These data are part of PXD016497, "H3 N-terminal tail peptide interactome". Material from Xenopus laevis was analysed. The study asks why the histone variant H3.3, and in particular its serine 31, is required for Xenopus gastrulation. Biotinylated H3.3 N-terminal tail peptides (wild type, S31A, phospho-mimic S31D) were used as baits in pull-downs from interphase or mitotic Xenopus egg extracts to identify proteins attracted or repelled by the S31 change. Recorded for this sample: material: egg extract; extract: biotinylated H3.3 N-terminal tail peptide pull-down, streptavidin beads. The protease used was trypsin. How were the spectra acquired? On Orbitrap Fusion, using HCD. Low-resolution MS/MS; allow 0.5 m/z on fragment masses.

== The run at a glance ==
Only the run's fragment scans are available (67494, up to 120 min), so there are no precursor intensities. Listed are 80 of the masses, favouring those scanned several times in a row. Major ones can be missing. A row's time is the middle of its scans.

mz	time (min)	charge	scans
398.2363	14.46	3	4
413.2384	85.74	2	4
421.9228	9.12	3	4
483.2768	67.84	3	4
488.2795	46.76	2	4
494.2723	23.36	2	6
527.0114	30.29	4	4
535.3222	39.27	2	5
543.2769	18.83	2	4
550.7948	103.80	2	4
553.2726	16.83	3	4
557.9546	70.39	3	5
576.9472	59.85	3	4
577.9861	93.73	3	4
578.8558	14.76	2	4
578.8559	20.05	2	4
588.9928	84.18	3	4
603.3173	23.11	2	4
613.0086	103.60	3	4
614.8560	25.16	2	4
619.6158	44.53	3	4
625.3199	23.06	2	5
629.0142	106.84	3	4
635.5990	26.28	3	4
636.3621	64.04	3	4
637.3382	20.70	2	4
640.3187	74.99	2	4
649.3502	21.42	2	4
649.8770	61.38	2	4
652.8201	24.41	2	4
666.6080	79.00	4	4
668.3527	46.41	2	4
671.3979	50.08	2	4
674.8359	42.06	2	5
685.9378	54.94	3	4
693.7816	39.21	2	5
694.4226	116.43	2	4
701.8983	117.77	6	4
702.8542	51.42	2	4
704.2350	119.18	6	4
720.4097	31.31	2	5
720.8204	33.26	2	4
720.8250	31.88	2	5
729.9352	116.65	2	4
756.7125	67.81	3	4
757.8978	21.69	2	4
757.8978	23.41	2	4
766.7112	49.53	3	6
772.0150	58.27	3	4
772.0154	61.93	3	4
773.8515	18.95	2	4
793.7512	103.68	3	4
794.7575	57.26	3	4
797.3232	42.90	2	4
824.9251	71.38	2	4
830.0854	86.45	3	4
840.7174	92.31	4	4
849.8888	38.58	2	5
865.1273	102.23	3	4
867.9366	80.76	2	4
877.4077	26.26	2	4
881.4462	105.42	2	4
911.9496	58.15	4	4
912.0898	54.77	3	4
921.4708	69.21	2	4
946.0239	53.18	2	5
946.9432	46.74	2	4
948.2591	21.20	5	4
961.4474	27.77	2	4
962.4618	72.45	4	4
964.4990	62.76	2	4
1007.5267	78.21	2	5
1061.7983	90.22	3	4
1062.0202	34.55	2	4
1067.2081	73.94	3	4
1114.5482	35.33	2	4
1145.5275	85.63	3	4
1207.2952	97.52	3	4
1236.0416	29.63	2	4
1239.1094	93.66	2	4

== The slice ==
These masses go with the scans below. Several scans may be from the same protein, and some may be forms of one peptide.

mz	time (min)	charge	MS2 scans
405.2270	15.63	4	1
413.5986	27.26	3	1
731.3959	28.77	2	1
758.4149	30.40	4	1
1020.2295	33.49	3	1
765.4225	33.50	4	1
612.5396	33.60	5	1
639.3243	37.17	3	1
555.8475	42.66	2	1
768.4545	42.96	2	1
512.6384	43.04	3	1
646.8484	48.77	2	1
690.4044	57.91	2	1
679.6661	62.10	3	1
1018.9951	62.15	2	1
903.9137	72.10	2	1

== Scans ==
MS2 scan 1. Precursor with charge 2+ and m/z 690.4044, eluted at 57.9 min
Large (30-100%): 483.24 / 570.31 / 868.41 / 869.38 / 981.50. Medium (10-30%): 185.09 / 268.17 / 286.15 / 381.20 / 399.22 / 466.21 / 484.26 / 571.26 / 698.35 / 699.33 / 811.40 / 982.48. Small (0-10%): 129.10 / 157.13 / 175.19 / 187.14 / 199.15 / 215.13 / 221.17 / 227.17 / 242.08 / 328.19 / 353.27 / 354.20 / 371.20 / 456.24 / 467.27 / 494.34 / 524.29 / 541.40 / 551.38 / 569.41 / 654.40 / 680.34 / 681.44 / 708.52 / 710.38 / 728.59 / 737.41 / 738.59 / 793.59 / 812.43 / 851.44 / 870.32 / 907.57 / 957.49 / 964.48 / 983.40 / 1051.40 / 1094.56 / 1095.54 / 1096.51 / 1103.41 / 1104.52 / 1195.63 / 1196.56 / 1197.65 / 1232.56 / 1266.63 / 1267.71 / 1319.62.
Candidate sequences: {"LATLLGLQSPPNR": "99%"}
Fragment annotation: {"175.19": "y1", "483.24": "y4", "570.31": "y5", "698.35": "y6", "811.40": "y7", "868.41": "y8", "981.50": "y9", "1094.56": "y10", "1195.63": "y11", "1266.63": "y12", "185.09": "b2", "286.15": "b3", "399.22": "b4", "569.41": "b6", "466.21": "y4-17", "680.34": "y6-18", "851.44": "y8-17", "964.48": "y9-17", "268.17": "b3-18", "381.20": "b4-18", "494.34": "b5-18", "551.38": "b6-18", "371.20": "a4", "541.40": "a6", "654.40": "a7", "484.26": "y4 M+1", "571.26": "y5 M+1", "699.33": "y6 M+1", "812.43": "y7 M+1", "869.38": "y8 M+1", "982.48": "y9 M+1", "1095.54": "y10 M+1"}

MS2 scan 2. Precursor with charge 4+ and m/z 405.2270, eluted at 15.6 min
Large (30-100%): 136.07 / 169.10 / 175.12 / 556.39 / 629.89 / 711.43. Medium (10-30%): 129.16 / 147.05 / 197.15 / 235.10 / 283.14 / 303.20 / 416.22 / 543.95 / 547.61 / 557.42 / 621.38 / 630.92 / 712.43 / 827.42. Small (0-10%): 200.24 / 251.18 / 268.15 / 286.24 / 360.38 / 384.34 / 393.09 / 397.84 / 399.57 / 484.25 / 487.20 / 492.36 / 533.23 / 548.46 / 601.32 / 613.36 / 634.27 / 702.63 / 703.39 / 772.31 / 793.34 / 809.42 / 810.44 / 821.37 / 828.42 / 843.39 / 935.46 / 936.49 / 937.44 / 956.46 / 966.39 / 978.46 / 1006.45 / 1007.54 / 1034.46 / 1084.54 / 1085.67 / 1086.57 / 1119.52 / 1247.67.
Candidate sequences: {"PVYFQRPENALKR": "99%"}
Fragment annotation: {"175.12": "y1", "303.20": "y2", "416.22": "y3", "487.20": "y4", "601.32": "y5", "827.42": "y7", "492.36": "y8^2", "556.39": "y9^2", "629.89": "y10^2", "711.43": "y11^2", "197.15": "b2", "286.24": "y2-17", "809.42": "y7-18", "810.44": "y7-17", "169.10": "a2", "136.07": "imm. Y", "828.42": "y7 M+1"}

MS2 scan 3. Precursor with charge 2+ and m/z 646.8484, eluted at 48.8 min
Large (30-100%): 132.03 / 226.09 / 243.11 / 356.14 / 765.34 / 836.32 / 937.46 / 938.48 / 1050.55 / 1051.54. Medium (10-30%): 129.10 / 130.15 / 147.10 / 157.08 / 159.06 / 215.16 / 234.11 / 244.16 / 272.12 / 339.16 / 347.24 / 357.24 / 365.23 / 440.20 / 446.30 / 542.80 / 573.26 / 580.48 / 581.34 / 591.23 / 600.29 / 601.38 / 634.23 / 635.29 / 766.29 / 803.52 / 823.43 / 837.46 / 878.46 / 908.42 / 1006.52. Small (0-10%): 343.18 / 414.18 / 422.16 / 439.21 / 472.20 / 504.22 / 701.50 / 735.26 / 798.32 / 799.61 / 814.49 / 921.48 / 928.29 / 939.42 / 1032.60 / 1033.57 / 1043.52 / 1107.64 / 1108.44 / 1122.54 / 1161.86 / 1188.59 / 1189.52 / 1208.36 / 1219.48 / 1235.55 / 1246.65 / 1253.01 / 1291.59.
Candidate sequences: {"NQLTAMSTVLSK": "99%"}
Fragment annotation: {"147.10": "y1", "234.11": "y2", "347.24": "y3", "446.30": "y4", "634.23": "y6", "765.34": "y7", "836.32": "y8", "937.46": "y9", "1050.55": "y10", "243.11": "b2", "356.14": "b3", "129.10": "y1-18", "1032.60": "y10-18", "1033.57": "y10-17", "226.09": "b2-17", "339.16": "b3-17", "439.21": "b4-18", "440.20": "b4-17", "928.29": "b9-18", "215.16": "a2", "357.24": "b3 M+1", "635.29": "y6 M+1", "766.29": "y7 M+1", "837.46": "y8 M+1", "938.48": "y9 M+1", "1051.54": "y10 M+1"}

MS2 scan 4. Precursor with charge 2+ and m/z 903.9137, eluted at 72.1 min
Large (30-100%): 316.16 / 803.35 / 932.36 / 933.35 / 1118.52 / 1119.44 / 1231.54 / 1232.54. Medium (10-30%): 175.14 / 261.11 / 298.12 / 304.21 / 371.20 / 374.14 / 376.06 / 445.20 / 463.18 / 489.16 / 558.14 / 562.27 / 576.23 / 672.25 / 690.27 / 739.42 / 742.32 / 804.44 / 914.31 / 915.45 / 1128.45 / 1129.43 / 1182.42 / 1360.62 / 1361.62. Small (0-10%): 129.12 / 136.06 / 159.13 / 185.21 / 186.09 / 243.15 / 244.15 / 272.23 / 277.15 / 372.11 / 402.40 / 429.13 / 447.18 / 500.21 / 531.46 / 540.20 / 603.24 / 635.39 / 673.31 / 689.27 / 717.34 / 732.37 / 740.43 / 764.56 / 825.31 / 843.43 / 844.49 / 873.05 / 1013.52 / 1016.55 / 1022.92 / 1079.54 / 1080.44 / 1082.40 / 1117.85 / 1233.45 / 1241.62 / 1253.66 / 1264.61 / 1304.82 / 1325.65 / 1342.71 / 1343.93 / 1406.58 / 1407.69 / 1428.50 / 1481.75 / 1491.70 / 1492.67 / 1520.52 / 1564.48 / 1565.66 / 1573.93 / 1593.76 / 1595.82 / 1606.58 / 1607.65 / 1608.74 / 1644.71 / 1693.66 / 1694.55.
Candidate sequences: {"ISDMELWELQEEER": "99%"}
Fragment annotation: {"175.14": "y1", "304.21": "y2", "562.27": "y4", "690.27": "y5", "803.35": "y6", "932.36": "y7", "1118.52": "y8", "1231.54": "y9", "1360.62": "y10", "1491.70": "y11", "1606.58": "y12", "1693.66": "y13", "316.16": "b3", "447.18": "b4", "576.23": "b5", "689.27": "b6", "914.31": "y7-18", "915.45": "y7-17", "1342.71": "y10-18", "298.12": "b3-18", "429.13": "b4-18", "558.14": "b5-18", "672.25": "y5-18 or b6-17", "159.13": "imm. W", "804.44": "y6 M+1", "933.35": "y7 M+1", "1119.44": "y8 M+1", "1232.54": "y9 M+1", "1361.62": "y10 M+1", "1492.67": "y11 M+1", "1694.55": "y13 M+1"}

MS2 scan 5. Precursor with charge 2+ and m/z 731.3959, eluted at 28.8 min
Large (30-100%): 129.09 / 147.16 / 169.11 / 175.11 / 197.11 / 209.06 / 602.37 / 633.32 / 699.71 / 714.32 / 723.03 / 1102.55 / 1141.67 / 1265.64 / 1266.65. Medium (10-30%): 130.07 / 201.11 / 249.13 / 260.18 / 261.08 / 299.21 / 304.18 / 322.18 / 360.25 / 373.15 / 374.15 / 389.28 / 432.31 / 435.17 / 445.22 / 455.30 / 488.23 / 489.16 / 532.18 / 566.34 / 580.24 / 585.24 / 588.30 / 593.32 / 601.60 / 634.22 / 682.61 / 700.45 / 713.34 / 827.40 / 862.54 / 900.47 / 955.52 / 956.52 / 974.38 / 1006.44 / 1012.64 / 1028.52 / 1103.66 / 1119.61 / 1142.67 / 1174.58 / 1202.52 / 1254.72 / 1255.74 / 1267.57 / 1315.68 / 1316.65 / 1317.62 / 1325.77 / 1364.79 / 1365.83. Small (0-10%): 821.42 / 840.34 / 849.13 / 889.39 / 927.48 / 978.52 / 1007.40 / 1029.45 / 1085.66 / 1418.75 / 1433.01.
Compared with scan 2, the neutral mass is about 156.10 Da lighter. Shared peaks include that scan's b2. Moved by the same mass, divided by the ion's charge: that scan's y2 to 147.16 (y1 here), y3 to 260.18 (y2 here), y5 to 445.22 (y4 here), y11^2 to 633.32 (y10^2 here).
Candidate sequences: {"PVYFQRPENALK": "99%"}
Fragment annotation: {"147.16": "y1", "260.18": "y2", "445.22": "y4", "827.40": "y7", "955.52": "y8", "1102.55": "y9", "1265.64": "y10", "633.32": "y10^2", "1364.79": "y11", "197.11": "b2", "360.25": "b3", "1202.52": "b10", "1315.68": "b11", "129.09": "y1-18", "1085.66": "y9-17", "169.11": "a2", "1174.58": "a10", "1103.66": "y9 M+1", "1266.65": "y10 M+1", "1316.65": "b11 M+1", "1365.83": "y11 M+1"}

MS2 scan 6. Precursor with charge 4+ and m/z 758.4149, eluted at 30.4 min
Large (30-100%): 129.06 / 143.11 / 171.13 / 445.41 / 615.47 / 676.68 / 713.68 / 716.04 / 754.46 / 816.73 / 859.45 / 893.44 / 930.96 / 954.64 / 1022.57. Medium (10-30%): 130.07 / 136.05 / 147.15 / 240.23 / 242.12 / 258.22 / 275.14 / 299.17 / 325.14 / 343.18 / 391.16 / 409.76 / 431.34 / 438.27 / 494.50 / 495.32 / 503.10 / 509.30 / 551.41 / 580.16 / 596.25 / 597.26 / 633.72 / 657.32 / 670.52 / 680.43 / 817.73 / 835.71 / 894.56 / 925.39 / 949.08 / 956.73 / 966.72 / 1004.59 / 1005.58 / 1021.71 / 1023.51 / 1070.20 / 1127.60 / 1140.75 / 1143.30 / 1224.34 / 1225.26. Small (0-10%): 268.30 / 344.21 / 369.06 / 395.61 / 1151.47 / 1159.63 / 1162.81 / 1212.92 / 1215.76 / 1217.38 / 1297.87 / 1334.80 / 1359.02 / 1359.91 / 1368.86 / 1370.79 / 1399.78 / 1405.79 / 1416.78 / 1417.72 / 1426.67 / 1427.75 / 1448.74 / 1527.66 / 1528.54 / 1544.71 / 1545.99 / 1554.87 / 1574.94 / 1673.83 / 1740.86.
Candidate sequences: {"AVATIKPAHVLQEKEEQHQIAISAYQK": "99%"}
Fragment annotation: {"147.15": "y1", "275.14": "y2", "438.27": "y3", "509.30": "y4", "596.25": "y5", "893.44": "y8", "1021.71": "y9", "1544.71": "y13", "1224.34": "y21^2", "816.73": "y21^3", "859.45": "y22^3", "930.96": "y24^3", "954.64": "y25^3", "171.13": "b2", "242.12": "b3", "343.18": "b4", "445.41": "b9^2", "551.41": "b11^2", "615.47": "b12^2", "1005.58": "b18^2", "713.68": "b19^3", "129.06": "y1-18", "258.22": "y2-17", "1004.59": "y9-17", "1527.66": "y13-17", "325.14": "b4-18", "143.11": "a2", "136.05": "imm. Y", "597.26": "y5 M+1", "1528.54": "y13-17 M+1"}

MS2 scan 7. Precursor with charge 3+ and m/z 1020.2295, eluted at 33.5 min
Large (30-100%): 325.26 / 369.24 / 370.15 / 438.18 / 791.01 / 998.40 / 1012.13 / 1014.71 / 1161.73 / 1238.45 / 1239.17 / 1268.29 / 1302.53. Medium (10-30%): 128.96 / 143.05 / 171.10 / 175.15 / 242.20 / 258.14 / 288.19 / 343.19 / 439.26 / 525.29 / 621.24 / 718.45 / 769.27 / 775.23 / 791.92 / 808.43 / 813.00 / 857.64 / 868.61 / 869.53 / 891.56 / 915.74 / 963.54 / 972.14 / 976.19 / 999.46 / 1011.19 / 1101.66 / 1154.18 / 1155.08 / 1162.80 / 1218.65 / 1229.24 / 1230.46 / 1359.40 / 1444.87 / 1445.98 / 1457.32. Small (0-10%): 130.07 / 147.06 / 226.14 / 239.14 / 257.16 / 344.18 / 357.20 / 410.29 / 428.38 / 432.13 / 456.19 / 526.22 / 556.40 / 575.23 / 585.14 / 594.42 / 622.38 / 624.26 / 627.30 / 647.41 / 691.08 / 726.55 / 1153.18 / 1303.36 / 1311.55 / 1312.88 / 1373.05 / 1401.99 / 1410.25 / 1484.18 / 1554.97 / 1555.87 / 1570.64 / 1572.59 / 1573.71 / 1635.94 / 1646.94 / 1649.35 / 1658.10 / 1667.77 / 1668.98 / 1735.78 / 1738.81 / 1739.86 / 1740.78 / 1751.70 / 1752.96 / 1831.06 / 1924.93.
Candidate sequences: {"AVATIKPAHVLQEKEEQHQIAIVSYQK": "99%"}
Fragment annotation: {"147.06": "y1", "438.18": "y3", "525.29": "y4", "624.26": "y5", "369.24": "y6^2", "808.43": "y7", "1572.59": "y13", "915.74": "y15^2", "691.08": "y17^3", "1154.18": "y19^2", "1238.45": "y21^2", "1302.53": "y22^2", "1444.87": "y25^2", "963.54": "y25^3", "171.10": "b2", "242.20": "b3", "343.19": "b4", "456.19": "b5", "1101.66": "b11", "1161.73": "b21^2", "1218.65": "b22^2", "1311.55": "b24^2", "257.16": "y2-18", "258.14": "y2-17", "1229.24": "y21-18^2", "325.26": "b4-18", "143.05": "a2", "556.40": "a6", "868.61": "y22^3 or b24-18^3", "439.26": "y3 M+1", "526.22": "y4 M+1"}

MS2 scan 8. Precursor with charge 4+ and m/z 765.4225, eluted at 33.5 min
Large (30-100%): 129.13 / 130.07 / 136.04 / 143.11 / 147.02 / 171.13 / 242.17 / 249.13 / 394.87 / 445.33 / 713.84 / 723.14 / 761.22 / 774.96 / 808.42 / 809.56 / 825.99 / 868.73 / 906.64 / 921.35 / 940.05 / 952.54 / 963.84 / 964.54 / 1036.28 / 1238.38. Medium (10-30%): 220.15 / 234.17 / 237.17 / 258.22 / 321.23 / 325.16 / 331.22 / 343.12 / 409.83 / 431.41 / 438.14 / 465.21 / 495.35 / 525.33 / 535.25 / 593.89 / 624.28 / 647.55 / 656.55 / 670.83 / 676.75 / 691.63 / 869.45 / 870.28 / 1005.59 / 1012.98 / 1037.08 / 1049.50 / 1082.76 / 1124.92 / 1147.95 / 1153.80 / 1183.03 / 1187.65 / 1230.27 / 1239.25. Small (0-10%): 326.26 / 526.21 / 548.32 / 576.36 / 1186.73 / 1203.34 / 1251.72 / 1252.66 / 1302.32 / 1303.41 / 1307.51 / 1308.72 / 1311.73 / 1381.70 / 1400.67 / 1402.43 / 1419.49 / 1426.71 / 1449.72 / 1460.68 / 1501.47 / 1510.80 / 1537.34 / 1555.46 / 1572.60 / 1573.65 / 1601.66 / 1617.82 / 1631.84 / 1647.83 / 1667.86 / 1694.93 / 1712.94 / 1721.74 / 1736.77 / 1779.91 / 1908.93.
The same neutral mass as scan 7, at another charge and at about the same time. Recurring here: scan 7's b4, y1, y3, y5, y7, y13, y21^2 and y25^3.
Candidate sequences: {"AVATIKPAHVLQEKEEQHQIAIVSYQK": "99%"}
Fragment annotation: {"147.02": "y1", "438.14": "y3", "624.28": "y5", "808.42": "y7", "921.35": "y8", "1049.50": "y9", "1186.73": "y10", "593.89": "y10^2", "1572.60": "y13", "1036.28": "y17^2", "1238.38": "y21^2", "825.99": "y21^3", "868.73": "y22^3", "940.05": "y24^3", "963.84": "y25^3", "171.13": "b2", "242.17": "b3", "343.12": "b4", "445.33": "b9^2", "1005.59": "b18^2", "774.96": "b21^3", "129.13": "y1-18", "258.22": "y2-17", "1426.71": "y12-17", "325.16": "b4-18", "143.11": "a2", "525.33": "y4 or y9^2", "670.83": "b18^3 or b13-18^2", "906.64": "y15-18^2 or y23^3", "761.22": "precursor-18^4", "136.04": "imm. Y", "809.56": "y7 M+1"}

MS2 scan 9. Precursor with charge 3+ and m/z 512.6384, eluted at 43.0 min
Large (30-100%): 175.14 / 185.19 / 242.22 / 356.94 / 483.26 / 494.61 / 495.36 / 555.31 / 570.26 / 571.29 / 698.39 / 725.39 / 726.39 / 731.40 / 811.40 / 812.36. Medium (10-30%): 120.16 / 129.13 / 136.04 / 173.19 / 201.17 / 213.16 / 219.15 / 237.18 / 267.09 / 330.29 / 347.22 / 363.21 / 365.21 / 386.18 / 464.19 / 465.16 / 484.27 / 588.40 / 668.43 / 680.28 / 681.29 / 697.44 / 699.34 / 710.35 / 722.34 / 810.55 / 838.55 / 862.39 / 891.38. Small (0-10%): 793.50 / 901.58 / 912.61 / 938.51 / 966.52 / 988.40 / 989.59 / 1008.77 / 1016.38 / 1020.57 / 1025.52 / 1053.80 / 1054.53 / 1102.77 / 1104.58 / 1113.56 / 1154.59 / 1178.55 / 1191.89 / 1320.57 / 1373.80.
Compared with scan 1, the neutral mass is about 156.10 Da heavier. The peaks in common include scan 1's y1, y4, y5, y6 and y7. Shifted by that mass: scan 1's b4 to 555.31 (b5 here), b6 to 725.39 (b7 here).
Candidate sequences: {"RLATLLGLQSPPNR": "99%"}
Fragment annotation: {"175.14": "y1", "386.18": "y3", "483.26": "y4", "570.26": "y5", "698.39": "y6", "811.40": "y7", "555.31": "b5", "668.43": "b6", "725.39": "b7", "363.21": "b7^2", "838.55": "b8", "966.52": "b9", "680.28": "y6-18", "1178.55": "y11-17", "129.13": "a1", "242.22": "a2", "136.04": "b2^2 or y2-18^2", "681.29": "y6-17 or b13^2", "484.27": "y4 M+1", "571.29": "y5 M+1", "699.34": "y6 M+1", "726.39": "b7 M+1", "812.36": "y7 M+1"}

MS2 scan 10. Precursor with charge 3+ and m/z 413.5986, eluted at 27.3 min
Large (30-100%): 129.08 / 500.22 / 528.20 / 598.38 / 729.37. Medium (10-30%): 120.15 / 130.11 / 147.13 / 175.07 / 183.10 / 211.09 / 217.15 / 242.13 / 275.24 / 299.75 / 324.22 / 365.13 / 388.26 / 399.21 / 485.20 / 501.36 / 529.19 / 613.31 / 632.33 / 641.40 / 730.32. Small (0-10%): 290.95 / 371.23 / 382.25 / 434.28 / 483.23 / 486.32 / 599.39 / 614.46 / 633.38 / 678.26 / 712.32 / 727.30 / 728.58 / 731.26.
Candidate sequences: {"RLEEIPLLKK": "99%"}
Fragment annotation: {"147.13": "y1", "275.24": "y2", "388.26": "y3", "501.36": "y4", "598.38": "y5", "299.75": "y5^2", "485.20": "y8^2", "324.22": "y8^3", "399.21": "b3", "528.20": "b4", "641.40": "b5", "365.13": "b9^3", "382.25": "b3-17", "500.22": "a4", "129.08": "a1 or y1-18", "529.19": "b4 M+1", "599.39": "y5 M+1"}

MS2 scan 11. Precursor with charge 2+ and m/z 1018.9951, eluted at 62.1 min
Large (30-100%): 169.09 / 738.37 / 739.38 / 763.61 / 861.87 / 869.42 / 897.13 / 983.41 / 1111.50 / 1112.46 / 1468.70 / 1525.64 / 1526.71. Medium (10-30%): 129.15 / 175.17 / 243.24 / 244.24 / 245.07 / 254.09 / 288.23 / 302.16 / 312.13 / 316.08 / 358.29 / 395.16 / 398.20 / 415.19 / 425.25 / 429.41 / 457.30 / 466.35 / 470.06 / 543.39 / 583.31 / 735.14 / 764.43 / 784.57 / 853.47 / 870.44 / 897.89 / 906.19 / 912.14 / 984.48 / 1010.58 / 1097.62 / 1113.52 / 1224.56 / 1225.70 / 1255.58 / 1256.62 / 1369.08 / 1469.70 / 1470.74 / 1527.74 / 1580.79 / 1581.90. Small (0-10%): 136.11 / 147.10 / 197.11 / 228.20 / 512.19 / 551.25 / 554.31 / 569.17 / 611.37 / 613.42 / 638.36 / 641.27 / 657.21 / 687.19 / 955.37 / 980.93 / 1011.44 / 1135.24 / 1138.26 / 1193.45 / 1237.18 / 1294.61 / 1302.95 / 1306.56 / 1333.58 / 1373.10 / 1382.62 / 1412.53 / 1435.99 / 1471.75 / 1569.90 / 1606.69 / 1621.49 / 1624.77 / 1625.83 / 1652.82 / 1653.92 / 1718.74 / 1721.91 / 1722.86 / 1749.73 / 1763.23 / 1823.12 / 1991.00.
Candidate sequences: {"EDAPVGPFLQNMPSEHIR": "99%"}
Fragment annotation: {"175.17": "y1", "288.23": "y2", "425.25": "y3", "554.31": "y4", "641.27": "y5", "738.37": "y6", "869.42": "y7", "983.41": "y8", "1111.50": "y9", "1224.56": "y10", "1468.70": "y12", "735.14": "y12^2", "1525.64": "y13", "763.61": "y13^2", "1624.77": "y14", "1721.91": "y15", "861.87": "y15^2", "897.13": "y16^2", "245.07": "b2", "316.08": "b3", "512.19": "b5", "569.17": "b6", "1749.73": "b16", "1606.69": "y14-18", "395.16": "b4-18", "551.25": "b6-18", "638.36": "a7", "739.38": "y6 M+1", "870.44": "y7 M+1", "984.48": "y8 M+1", "1112.46": "y9 M+1", "1225.70": "y10 M+1", "1469.70": "y12 M+1", "1526.71": "y13 M+1", "1625.83": "y14 M+1", "1722.86": "y15 M+1"}

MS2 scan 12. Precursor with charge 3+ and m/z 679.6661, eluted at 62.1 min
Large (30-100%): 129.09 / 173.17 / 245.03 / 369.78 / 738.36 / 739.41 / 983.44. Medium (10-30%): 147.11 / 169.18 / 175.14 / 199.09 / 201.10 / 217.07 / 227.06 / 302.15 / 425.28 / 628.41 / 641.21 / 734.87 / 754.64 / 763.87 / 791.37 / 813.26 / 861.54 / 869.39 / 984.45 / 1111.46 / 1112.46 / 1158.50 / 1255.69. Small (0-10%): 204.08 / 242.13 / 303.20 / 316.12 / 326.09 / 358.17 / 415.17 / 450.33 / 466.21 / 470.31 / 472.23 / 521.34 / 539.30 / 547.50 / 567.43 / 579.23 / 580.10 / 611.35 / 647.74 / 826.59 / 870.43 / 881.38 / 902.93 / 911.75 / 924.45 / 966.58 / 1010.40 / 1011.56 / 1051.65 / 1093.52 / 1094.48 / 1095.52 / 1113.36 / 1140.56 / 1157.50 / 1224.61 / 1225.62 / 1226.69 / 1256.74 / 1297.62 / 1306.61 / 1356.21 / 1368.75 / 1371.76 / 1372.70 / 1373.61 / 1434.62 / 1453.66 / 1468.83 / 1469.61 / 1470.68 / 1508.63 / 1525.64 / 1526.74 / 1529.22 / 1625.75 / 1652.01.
Same neutral mass as scan 11, in a different charge state and at about the same time. Shared peaks include scan 11's y7, y8, y9, y10, y12^2, y13, y13^2 and y15^2.
Candidate sequences: {"EDAPVGPFLQNMPSEHIR": "99%"}
Fragment annotation: {"175.14": "y1", "425.28": "y3", "641.21": "y5", "738.36": "y6", "369.78": "y6^2", "869.39": "y7", "983.44": "y8", "1111.46": "y9", "1224.61": "y10", "1371.76": "y11", "734.87": "y12^2", "1525.64": "y13", "763.87": "y13^2", "861.54": "y15^2", "245.03": "b2", "316.12": "b3", "813.26": "b8", "1093.52": "y9-18", "1094.48": "y9-17", "227.06": "b2-18", "217.07": "a2", "739.41": "y6 M+1", "870.43": "y7 M+1", "984.45": "y8 M+1", "1095.52": "y9-17 M+1", "1112.46": "y9 M+1", "1225.62": "y10 M+1", "1372.70": "y11 M+1", "1526.74": "y13 M+1"}

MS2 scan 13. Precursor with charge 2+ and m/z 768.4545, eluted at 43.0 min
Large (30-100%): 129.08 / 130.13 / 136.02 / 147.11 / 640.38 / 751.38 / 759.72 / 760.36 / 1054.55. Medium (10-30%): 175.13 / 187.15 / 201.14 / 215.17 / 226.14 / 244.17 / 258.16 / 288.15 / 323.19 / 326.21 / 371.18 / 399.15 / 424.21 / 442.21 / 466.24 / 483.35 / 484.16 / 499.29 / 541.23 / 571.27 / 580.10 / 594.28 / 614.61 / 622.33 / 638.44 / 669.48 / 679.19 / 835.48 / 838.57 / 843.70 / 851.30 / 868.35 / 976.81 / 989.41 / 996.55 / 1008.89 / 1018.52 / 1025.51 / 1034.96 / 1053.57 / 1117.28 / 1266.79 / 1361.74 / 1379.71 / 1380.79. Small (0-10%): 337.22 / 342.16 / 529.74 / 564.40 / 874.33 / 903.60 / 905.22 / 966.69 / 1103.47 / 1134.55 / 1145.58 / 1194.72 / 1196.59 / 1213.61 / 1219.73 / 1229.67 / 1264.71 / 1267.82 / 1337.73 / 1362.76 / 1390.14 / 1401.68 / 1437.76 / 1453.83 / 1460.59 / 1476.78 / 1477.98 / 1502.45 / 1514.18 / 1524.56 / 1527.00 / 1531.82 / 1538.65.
Same neutral mass as scan 9, in a different charge state and at about the same time. Recurring here: that scan's b8, b9, y1 and y4.
Candidate sequences: {"RLATLLGLQSPPNR": "98%"}
Fragment annotation: {"175.13": "y1", "483.35": "y4", "868.35": "y8", "1266.79": "y12", "1379.71": "y13", "442.21": "b4", "838.57": "b8", "966.69": "b9", "1053.57": "b10", "1361.74": "b13", "466.24": "y4-17", "323.19": "b3-18", "424.21": "b4-18", "1229.67": "b12-18", "129.08": "a1", "640.38": "a6", "1219.73": "a12", "759.72": "precursor-18^2", "760.36": "precursor-17^2", "1267.82": "y12 M+1", "1380.79": "y13 M+1"}

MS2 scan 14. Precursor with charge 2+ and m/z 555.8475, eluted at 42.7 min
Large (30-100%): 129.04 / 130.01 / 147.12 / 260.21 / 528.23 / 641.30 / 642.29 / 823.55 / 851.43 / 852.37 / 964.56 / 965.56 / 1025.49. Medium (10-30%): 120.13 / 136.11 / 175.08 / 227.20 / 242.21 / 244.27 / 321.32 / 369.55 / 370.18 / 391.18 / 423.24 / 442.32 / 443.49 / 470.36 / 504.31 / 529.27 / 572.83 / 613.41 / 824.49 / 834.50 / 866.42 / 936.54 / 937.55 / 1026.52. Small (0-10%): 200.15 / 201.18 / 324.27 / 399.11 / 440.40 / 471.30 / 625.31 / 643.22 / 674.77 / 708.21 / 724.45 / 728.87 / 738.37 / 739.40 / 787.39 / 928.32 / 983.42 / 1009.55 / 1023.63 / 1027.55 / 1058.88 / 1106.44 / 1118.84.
Compared with scan 10, this peptide measures about 128.09 Da lighter. Recurring here: scan 10's b3, b4, b5 and y1. Moved by the same mass: scan 10's y3 to 260.21 (y2 here), y5 to 470.36 (y4 here).
Candidate sequences: {"RLEEIPLLK": "99%"}
Fragment annotation: {"147.12": "y1", "260.21": "y2", "470.36": "y4", "399.11": "b3", "528.23": "b4", "641.30": "b5", "321.32": "b5^2", "738.37": "b6", "851.43": "b7", "964.56": "b8", "834.50": "b7-17", "129.04": "a1 or y1-18", "242.21": "a2 or y2-18", "936.54": "y8-18 or a8", "471.30": "y4 M+1", "529.27": "b4 M+1", "642.29": "b5 M+1"}

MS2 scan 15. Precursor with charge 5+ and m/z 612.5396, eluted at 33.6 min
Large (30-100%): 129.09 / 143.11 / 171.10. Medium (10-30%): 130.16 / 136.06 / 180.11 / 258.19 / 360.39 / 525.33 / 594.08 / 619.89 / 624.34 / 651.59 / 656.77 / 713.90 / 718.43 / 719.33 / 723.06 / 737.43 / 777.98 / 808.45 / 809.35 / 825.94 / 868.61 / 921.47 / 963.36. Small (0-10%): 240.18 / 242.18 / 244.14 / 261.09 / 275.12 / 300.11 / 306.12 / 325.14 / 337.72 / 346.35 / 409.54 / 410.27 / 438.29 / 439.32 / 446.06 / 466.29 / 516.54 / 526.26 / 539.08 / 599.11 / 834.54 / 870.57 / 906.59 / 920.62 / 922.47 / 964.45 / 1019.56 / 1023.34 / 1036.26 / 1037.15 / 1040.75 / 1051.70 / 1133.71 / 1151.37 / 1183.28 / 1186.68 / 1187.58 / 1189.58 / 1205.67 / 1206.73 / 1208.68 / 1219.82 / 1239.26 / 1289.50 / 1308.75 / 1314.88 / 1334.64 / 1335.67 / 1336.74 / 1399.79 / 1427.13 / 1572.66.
Same neutral mass as scan 8, at another charge and at about the same time. The peaks in common include scan 8's b3, y5, y7, y8, y10, y10^2, y17^2 and y21^3.
Candidate sequences: {"AVATIKPAHVLQEKEEQHQIAIVSYQK": "99%"}
Fragment annotation: {"275.12": "y2", "624.34": "y5", "737.43": "y6", "808.45": "y7", "921.47": "y8", "1186.68": "y10", "594.08": "y10^2", "1036.26": "y17^2", "825.94": "y21^3", "171.10": "b2", "242.18": "b3", "129.09": "y1-18", "258.19": "y2-17", "777.98": "y13-18^2", "325.14": "b4-18", "143.11": "a2", "525.33": "y4 or y9^2", "868.61": "y22^3 or b24-18^3", "906.59": "y15-18^2 or y23^3", "136.06": "imm. Y", "922.47": "y8 M+1"}

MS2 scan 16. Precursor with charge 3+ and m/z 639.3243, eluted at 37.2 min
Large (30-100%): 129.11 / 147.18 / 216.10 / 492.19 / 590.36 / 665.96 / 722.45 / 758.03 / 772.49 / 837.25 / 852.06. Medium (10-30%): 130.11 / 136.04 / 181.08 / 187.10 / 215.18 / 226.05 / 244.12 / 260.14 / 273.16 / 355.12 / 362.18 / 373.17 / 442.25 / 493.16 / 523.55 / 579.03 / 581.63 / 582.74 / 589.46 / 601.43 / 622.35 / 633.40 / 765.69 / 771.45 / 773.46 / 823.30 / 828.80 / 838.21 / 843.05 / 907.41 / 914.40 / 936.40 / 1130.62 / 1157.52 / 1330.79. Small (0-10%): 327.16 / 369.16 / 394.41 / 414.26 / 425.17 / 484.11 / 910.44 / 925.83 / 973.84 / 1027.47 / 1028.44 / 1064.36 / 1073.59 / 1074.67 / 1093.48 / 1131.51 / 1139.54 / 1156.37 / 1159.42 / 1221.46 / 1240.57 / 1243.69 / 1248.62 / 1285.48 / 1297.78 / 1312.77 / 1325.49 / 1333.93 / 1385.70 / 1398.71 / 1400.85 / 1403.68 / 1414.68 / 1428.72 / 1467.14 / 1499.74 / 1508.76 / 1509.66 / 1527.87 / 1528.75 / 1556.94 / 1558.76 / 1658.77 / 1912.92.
Candidate sequences: {"DKEEEEQRLIEEQLK": "98%"}
Fragment annotation: {"147.18": "y1", "260.14": "y2", "579.03": "y9^2", "1414.68": "y11", "772.49": "y12^2", "837.25": "y13^2", "601.43": "y14^3", "244.12": "b2", "373.17": "b3", "187.10": "b3^2", "1157.52": "b9", "1528.75": "b12", "828.80": "b13^2", "129.11": "y1-18", "226.05": "b2-18", "355.12": "b3-18", "484.11": "b4-18", "1027.47": "b8-17", "216.10": "a2", "633.40": "precursor-18^3"}

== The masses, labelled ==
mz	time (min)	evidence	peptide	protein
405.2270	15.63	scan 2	PVYFQRPENALKR	eif3a
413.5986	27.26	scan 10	RLEEIPLLKK	eif3a
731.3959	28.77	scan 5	PVYFQRPENALK	eif3a
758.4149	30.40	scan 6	AVATIKPAHVLQEKEEQHQIAISAYQK	eif3a
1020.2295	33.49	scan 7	AVATIKPAHVLQEKEEQHQIAIVSYQK	a variant or close relative of eif3a
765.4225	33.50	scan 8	AVATIKPAHVLQEKEEQHQIAIVSYQK	a variant or close relative of eif3a
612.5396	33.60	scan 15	AVATIKPAHVLQEKEEQHQIAIVSYQK	a variant or close relative of eif3a
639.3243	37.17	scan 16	DKEEEEQRLIEEQLK	eif3a
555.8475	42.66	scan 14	RLEEIPLLK	eif3a
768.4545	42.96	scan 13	RLATLLGLQSPPNR	eif3a
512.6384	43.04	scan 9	RLATLLGLQSPPNR	eif3a
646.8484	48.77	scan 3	NQLTAMSTVLSK	eif3a
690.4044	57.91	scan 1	LATLLGLQSPPNR	eif3a
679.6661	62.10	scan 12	EDAPVGPFLQNMPSEHIR	eif3a
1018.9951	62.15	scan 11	EDAPVGPFLQNMPSEHIR	eif3a
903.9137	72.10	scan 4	ISDMELWELQEEER	a variant or close relative of eif3a

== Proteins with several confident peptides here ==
- Scans 1, 2, 3, 4, 5, 6, 7, 8, 9, 10, 11, 12, 13, 14, 15 and 16: 12 peptides of Eukaryotic translation initiation factor 3 subunit A (eif3a, A2VD00) or of its close relatives.